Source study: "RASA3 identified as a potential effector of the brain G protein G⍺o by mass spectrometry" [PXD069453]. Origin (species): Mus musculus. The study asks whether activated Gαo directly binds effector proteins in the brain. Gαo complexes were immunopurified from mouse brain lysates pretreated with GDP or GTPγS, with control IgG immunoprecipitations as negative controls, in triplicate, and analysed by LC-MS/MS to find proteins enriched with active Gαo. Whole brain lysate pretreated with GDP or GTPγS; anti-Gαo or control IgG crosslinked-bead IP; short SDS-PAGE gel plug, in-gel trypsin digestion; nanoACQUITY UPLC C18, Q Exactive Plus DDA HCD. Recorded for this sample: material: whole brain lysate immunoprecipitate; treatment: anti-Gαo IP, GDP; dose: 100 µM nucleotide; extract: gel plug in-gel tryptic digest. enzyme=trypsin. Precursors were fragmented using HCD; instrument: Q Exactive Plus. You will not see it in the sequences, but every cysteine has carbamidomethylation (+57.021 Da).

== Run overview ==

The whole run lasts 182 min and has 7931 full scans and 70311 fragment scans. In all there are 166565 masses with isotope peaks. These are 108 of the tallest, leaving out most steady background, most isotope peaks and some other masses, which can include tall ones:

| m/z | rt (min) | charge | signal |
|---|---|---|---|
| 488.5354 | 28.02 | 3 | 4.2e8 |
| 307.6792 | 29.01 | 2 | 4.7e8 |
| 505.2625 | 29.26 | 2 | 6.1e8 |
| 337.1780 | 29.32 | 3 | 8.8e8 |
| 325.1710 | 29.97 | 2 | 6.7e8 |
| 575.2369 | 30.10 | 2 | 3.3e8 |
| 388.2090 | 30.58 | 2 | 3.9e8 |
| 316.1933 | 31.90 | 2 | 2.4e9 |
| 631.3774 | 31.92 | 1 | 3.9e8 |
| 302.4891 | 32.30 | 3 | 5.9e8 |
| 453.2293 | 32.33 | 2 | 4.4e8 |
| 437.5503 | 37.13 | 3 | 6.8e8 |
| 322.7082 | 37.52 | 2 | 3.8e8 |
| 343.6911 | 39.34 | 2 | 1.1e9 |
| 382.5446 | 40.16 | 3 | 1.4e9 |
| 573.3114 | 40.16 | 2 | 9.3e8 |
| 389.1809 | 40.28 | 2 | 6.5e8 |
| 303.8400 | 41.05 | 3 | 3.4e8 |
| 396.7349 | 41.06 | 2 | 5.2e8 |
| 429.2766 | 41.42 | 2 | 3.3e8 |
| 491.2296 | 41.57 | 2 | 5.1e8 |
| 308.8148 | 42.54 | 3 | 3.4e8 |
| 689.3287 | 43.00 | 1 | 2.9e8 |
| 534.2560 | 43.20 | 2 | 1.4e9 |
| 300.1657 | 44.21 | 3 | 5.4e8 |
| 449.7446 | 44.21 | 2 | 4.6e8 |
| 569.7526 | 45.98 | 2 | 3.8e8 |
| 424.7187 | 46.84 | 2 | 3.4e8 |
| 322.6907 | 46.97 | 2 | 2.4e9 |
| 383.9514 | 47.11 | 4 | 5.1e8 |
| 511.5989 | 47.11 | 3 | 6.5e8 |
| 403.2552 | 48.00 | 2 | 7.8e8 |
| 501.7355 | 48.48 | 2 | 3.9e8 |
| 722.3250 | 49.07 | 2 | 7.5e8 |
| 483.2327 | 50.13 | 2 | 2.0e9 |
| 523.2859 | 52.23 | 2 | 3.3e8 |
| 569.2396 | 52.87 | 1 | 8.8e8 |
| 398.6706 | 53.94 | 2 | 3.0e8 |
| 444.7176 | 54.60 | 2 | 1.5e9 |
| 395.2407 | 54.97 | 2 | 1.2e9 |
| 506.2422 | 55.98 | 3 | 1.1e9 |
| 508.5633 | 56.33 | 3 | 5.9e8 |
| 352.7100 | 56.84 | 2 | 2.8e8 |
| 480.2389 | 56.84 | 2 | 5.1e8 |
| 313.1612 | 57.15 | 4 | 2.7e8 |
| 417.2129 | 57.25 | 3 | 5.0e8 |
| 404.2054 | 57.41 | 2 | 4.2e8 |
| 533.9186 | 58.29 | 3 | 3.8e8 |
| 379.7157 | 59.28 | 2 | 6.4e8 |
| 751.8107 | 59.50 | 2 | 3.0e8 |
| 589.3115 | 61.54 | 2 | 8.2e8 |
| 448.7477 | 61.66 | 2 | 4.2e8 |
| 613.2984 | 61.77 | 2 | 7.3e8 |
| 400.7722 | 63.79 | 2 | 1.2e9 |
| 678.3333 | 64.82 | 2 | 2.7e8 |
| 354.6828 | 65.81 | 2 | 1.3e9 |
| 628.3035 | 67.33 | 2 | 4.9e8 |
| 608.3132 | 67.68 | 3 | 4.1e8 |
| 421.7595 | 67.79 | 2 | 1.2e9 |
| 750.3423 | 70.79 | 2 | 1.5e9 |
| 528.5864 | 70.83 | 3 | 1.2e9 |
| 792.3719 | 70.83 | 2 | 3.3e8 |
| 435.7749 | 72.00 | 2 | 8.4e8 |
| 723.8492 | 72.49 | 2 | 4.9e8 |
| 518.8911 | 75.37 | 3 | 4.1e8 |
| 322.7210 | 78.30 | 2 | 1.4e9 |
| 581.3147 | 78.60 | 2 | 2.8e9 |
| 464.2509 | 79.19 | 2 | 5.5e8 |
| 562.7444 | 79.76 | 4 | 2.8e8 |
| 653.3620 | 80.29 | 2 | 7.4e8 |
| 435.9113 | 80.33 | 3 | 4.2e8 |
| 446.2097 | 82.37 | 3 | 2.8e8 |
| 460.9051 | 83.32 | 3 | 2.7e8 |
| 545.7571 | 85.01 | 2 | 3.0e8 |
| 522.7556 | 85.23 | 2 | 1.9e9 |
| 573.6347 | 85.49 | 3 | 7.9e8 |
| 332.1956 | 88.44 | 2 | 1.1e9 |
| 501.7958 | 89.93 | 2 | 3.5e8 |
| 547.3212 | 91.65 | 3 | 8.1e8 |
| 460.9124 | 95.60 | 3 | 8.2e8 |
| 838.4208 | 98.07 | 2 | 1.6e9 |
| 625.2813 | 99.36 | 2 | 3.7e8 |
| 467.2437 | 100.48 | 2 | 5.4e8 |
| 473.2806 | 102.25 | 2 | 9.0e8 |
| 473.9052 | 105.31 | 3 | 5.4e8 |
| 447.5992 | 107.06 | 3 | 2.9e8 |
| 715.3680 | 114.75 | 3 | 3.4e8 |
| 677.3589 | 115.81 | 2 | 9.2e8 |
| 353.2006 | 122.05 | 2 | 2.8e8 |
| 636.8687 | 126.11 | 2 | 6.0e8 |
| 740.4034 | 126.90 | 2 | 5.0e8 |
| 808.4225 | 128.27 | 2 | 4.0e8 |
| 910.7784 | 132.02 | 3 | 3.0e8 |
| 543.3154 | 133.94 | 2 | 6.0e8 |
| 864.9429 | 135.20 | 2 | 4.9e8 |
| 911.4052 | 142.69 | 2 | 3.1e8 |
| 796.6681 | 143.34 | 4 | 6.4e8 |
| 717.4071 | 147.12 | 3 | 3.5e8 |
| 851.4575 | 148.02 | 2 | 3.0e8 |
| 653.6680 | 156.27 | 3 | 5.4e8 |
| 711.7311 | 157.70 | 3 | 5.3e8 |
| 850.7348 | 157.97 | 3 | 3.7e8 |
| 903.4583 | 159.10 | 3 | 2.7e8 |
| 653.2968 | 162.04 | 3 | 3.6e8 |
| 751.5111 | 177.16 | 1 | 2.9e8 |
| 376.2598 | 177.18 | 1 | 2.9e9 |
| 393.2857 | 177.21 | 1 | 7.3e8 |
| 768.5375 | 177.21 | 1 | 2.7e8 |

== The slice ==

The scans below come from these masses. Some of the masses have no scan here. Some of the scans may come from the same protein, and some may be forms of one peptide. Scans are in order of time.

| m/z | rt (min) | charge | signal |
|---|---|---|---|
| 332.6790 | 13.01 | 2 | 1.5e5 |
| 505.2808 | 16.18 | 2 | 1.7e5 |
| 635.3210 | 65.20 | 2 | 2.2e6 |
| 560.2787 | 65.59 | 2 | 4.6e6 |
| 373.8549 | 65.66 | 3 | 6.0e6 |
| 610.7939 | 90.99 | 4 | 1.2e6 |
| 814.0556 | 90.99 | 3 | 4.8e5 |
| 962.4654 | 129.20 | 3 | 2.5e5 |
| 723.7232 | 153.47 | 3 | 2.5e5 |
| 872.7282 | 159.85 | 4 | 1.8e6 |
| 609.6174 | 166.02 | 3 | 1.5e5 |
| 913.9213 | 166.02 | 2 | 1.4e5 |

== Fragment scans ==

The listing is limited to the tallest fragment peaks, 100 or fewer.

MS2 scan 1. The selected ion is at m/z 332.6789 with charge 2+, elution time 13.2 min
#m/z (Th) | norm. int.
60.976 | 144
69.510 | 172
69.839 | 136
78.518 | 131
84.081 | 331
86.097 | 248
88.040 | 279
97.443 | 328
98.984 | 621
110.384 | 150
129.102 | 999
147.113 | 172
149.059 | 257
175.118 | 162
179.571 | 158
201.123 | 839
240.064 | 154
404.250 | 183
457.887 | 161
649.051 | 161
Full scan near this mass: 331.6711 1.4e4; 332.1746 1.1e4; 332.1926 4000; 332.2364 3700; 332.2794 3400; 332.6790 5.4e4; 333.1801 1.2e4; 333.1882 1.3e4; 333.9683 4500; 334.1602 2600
Labelled peaks: no ion series assigned
Match: unidentified

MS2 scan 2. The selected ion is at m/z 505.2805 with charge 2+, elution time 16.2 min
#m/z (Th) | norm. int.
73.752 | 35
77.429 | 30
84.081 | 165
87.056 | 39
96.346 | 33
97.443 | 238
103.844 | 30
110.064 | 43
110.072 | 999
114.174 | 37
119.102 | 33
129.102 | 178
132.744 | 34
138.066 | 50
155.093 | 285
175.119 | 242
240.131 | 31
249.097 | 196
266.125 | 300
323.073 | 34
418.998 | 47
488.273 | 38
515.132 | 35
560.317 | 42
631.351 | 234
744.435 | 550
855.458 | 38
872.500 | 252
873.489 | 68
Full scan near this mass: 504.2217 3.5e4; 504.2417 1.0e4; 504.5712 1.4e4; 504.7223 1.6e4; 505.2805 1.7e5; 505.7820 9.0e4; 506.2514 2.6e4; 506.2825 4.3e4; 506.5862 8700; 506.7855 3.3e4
Labelled peaks: 175.119 (y1), 560.317 (y4), 631.351 (y5), 744.435 (y6), 872.500 (y7), 266.125 (b2), 855.458 (y7-17), 249.097 (b2-17), 84.081 (K-17 immonium), 110.072 (H immonium)
Match: HQLAEQKR [0.99]
From: E3 ubiquitin-protein ligase NRDP1 (Rnf41, Q8BH75)

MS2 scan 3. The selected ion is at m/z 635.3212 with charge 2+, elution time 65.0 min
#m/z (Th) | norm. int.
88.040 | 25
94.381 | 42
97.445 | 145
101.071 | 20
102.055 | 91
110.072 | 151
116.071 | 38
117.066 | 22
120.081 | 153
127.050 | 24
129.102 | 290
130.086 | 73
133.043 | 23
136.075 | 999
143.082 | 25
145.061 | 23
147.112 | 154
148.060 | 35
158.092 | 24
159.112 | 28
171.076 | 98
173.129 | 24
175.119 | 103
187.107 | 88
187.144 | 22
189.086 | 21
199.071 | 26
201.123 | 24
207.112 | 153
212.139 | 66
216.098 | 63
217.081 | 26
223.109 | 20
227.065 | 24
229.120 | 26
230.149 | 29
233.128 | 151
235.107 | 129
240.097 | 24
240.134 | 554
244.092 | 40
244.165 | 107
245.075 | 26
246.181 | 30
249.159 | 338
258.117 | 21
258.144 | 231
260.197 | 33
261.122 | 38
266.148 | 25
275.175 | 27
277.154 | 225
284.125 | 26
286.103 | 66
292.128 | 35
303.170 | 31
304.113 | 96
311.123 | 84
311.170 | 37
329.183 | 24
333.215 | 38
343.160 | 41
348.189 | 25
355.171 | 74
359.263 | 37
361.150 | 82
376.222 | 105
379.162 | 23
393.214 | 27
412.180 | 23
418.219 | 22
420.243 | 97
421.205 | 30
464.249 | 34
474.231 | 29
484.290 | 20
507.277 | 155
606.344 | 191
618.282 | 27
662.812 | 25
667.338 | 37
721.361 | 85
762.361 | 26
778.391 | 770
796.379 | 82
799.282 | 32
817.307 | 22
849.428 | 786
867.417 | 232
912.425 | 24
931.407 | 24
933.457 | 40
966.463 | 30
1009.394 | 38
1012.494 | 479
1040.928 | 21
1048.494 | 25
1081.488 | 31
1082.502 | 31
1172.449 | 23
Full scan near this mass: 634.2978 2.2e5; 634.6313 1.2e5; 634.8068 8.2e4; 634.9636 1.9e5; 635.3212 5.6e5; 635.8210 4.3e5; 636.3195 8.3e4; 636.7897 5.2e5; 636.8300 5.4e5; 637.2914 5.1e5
Labelled peaks: 147.112 (y1), 246.181 (y2), 333.215 (y3), 420.243 (y4), 507.277 (y5), 606.344 (y6), 778.391 (y8), 849.428 (y9), 1012.494 (y10), 145.061 (b2), 258.144 (b3), 421.205 (b4), 129.102 (y1-18), 130.086 (y1-17), 127.050 (b2-18), 240.134 (b3-18), 474.231 (b5-18), 117.066 (a2), 230.149 (a3), 393.214 (a4), 159.112 (internal VS-28), 173.129 (internal SI-28), 187.107 (internal VS), 201.123 (internal SI), 207.112 (internal YA-28), 235.107 (internal YA), 244.092 (internal AGD), 249.159 (internal IY-28), 277.154 (internal IY), 292.128 (internal YAG), 343.160 (internal AGDV), 348.189 (internal IYA), 88.040 (D immonium), 136.075 (Y immonium)
Match: GSIYAGDVSSSVK [0.99]
From: Adhesion G protein-coupled receptor L1 (Adgrl1, Q80TR1)

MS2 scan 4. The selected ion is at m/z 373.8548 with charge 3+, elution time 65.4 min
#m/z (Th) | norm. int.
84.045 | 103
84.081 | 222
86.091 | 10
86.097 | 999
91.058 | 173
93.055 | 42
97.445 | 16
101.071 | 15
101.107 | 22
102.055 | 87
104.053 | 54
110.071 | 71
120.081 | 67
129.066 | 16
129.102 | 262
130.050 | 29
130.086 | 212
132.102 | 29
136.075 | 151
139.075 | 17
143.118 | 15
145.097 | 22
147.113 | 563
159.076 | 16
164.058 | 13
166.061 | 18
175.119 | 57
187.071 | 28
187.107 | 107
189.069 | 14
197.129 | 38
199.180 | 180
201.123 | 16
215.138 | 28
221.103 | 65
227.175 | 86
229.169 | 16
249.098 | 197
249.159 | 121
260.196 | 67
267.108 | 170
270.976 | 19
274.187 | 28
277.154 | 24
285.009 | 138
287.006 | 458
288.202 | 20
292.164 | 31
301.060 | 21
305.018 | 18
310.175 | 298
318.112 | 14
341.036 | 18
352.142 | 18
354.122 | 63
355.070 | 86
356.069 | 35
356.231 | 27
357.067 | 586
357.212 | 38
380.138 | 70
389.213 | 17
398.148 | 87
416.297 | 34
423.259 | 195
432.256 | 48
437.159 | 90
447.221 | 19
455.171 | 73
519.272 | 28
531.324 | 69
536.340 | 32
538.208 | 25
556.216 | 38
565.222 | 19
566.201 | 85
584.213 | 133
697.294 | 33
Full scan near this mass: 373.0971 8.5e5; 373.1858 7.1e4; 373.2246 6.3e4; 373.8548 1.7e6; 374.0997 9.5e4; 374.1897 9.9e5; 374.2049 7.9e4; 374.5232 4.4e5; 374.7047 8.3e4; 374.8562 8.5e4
Labelled peaks: 147.113 (y1), 310.175 (y2), 423.259 (y3), 536.340 (y4), 267.108 (b2), 398.148 (b3), 455.171 (b4), 584.213 (b5), 697.294 (b6), 129.102 (y1-18), 130.086 (y1-17), 292.164 (y2-18), 249.098 (b2-18), 380.138 (b3-18), 437.159 (b4-18), 566.201 (b5-18), 102.055 (a1), 556.216 (a5), 159.076 (internal GE-28), 187.071 (internal GE), 189.069 (internal MG), 199.180 (internal IL-28), 227.175 (internal IL), 249.159 (internal LY-28), 277.154 (internal LY), 318.112 (internal MGE), 84.045 (E-18 immonium), 84.081 (K-17 immonium), 86.097 (L/I immonium), 101.107 (K immonium), 104.053 (M immonium), 110.071 (H immonium), 136.075 (Y immonium)
Match: EHMGEILYK [0.99]
From: V-type proton ATPase catalytic subunit A (Atp6v1a, P50516)

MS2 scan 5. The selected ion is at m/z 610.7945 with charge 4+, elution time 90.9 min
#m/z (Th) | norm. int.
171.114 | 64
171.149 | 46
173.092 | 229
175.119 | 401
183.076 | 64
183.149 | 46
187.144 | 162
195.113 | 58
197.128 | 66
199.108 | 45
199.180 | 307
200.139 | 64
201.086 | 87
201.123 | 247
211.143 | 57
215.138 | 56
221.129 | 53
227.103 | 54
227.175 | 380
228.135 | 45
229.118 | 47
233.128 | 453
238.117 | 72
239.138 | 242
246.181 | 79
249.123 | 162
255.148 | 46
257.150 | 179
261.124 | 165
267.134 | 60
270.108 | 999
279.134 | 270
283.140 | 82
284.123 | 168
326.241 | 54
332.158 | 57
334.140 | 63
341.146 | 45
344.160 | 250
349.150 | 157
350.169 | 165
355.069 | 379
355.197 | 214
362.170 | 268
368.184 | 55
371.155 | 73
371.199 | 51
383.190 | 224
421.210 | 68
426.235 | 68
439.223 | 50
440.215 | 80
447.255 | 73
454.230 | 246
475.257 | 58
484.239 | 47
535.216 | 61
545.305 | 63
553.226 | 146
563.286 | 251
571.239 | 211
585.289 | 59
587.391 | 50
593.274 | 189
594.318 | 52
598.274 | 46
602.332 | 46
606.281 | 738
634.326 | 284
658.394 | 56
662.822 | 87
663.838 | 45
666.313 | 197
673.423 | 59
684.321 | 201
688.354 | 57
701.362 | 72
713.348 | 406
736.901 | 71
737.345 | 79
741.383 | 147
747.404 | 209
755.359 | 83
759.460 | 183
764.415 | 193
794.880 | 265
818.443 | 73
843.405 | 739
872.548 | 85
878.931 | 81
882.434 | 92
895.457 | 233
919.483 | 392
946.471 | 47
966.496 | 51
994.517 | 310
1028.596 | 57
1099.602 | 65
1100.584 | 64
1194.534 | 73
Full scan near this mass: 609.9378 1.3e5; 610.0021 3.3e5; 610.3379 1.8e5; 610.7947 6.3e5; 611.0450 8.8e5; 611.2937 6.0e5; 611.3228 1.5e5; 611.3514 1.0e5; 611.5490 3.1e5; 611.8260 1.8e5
Labelled peaks: 175.119 (y1), 585.289 (y4), 741.383 (y5), 371.199 (y5^2), 606.281 (y9^2), 662.822 (y10^2), 713.348 (y11^2), 794.880 (y12^2), 843.405 (y13^2), 878.931 (y14^2), 201.086 (b2), 571.239 (b6), 684.321 (b7), 755.359 (b8), 484.239 (y7-18^2), 1194.534 (y9-17), 183.076 (b2-18), 284.123 (b3-18), 553.226 (b6-18), 666.313 (b7-18), 737.345 (b8-18), 173.092 (a2), 270.108 (internal PGD), 332.158 (internal APY), 344.160 (internal PYT-18), 362.170 (internal PYT), 371.155 (internal TPGD), 383.190 (internal PGDI), 454.230 (internal PGDIA), 475.257 (internal PYTI)
Match: EATPGDIAPYTIPEEDRHCIR [0.99]
From: Importin-7 (Ipo7, Q9EPL8)

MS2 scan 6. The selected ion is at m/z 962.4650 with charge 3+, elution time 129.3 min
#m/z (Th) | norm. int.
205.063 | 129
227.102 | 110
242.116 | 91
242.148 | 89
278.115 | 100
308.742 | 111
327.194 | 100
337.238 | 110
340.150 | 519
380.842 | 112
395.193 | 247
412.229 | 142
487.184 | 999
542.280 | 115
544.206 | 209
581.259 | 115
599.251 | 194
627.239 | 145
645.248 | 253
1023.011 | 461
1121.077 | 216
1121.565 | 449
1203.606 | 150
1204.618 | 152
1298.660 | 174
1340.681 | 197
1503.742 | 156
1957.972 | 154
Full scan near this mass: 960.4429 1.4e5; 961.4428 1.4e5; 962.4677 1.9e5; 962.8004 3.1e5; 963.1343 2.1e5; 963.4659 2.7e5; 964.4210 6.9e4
Labelled peaks: 412.229 (y3), 1203.606 (y10), 1340.681 (y11), 1503.742 (y12), 1023.011 (y17^2), 1121.077 (y19^2), 340.150 (b3), 487.184 (b4), 544.206 (b5), 645.248 (b6), 581.259 (b6-64), 627.239 (b6-18), 205.063 (internal M(ox)G), 227.102 (internal PE), 242.148 (internal LQ), 542.280 (internal PETTL), 1204.618 (y10 13C)
Match: (pyro)-QDIM(ox)GTPVPETTLYHTFQQSSLQHK [0.90]
From: Connector enhancer of kinase suppressor of ras 2 (Cnksr2, Q80YA9)

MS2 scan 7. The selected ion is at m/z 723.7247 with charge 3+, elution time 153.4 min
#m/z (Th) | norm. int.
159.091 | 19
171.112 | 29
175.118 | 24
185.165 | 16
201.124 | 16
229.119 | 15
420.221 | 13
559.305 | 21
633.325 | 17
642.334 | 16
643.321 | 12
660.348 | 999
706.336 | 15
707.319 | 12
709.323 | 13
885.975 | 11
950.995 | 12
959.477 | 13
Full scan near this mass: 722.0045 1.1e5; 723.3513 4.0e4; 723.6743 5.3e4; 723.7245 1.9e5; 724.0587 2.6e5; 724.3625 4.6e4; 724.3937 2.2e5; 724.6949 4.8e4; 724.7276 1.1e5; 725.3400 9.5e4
Labelled peaks: 420.221 (y3), 959.477 (y8), 885.975 (y15^2), 171.112 (b2), 159.091 (W immonium)
Match: AVVETVDNLLRPEALESWK [0.60]
From: Adhesion G protein-coupled receptor L1 (Adgrl1, Q80TR1), if the peptide is right

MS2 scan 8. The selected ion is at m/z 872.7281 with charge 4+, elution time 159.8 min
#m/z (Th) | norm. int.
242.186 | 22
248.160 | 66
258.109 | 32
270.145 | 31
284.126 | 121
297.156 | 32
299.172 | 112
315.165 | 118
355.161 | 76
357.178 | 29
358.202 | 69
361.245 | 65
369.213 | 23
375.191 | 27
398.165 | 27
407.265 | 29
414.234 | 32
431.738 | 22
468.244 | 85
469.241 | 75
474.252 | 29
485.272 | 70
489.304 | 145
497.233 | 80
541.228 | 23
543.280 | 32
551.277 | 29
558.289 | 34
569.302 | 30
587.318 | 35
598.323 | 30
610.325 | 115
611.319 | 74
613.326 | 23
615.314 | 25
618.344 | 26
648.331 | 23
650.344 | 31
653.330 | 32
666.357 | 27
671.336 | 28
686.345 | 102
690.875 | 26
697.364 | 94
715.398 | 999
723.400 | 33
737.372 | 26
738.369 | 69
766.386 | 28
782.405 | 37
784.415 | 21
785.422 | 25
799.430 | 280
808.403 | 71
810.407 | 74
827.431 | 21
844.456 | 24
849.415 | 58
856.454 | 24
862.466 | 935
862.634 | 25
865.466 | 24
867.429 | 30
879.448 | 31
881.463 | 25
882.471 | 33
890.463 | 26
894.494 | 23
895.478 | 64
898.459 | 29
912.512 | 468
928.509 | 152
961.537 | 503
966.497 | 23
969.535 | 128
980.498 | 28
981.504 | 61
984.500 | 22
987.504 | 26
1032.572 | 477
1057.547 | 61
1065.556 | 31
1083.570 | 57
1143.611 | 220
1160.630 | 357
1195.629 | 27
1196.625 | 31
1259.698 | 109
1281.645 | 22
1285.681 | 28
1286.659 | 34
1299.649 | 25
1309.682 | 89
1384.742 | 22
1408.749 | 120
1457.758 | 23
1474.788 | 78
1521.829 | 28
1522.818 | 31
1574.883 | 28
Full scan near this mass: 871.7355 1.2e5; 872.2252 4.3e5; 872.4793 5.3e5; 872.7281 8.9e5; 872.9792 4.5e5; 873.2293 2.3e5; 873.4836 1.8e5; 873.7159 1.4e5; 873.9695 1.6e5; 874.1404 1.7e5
Labelled peaks: no ion series assigned
Match: none found

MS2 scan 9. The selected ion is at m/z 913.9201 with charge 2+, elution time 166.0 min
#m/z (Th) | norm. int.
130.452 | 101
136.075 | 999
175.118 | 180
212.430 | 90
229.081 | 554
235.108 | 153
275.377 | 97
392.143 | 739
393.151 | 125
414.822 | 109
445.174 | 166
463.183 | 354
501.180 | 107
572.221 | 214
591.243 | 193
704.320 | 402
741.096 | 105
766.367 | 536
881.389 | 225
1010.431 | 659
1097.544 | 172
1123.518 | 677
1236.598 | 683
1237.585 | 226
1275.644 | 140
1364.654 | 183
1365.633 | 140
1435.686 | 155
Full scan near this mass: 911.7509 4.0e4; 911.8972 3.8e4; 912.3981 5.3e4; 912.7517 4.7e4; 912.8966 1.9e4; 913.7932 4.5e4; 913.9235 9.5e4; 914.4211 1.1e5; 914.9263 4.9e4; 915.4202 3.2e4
Labelled peaks: 175.118 (y1), 766.367 (y6), 881.389 (y7), 1010.431 (y8), 1123.518 (y9), 1236.598 (y10), 1364.654 (y11), 1435.686 (y12), 229.081 (b2), 392.143 (b3), 463.183 (b4), 591.243 (b5), 704.320 (b6), 445.174 (b4-18), 235.108 (internal YA), 136.075 (Y immonium)
Match: (ac)-ADYAQLLEDMQNAFR [0.90]
From: V-type proton ATPase catalytic subunit A (Atp6v1a, P50516)

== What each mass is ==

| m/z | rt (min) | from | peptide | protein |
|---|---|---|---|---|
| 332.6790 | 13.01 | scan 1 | unknown | - |
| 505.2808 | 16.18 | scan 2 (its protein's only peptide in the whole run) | HQLAEQKR | Rnf41 (rests on one peptide) |
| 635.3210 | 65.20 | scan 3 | GSIYAGDVSSSVK | Adgrl1 |
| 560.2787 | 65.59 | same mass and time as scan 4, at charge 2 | EHMGEILYK | Atp6v1a |
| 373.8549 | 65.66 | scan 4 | EHMGEILYK | Atp6v1a |
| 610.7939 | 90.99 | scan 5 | EATPGDIAPYTIPEEDRHCIR | Ipo7 |
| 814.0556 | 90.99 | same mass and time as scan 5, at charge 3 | EATPGDIAPYTIPEEDRHCIR | Ipo7 |
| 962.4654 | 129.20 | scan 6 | (pyro)-QDIM(ox)GTPVPETTLYHTFQQSSLQHK | Cnksr2 |
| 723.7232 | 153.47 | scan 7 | AVVETVDNLLRPEALESWK (uncertain) | Adgrl1, if the peptide is right |
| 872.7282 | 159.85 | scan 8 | unknown | - |
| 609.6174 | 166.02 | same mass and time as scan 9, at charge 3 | (ac)-ADYAQLLEDMQNAFR | Atp6v1a |
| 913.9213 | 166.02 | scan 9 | (ac)-ADYAQLLEDMQNAFR | Atp6v1a |

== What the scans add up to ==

- Scans 4 and 9: 2 peptides of V-type proton ATPase catalytic subunit A (Atp6v1a, P50516). These scans cover residues 572-580 and 599-613 of its 617 residues.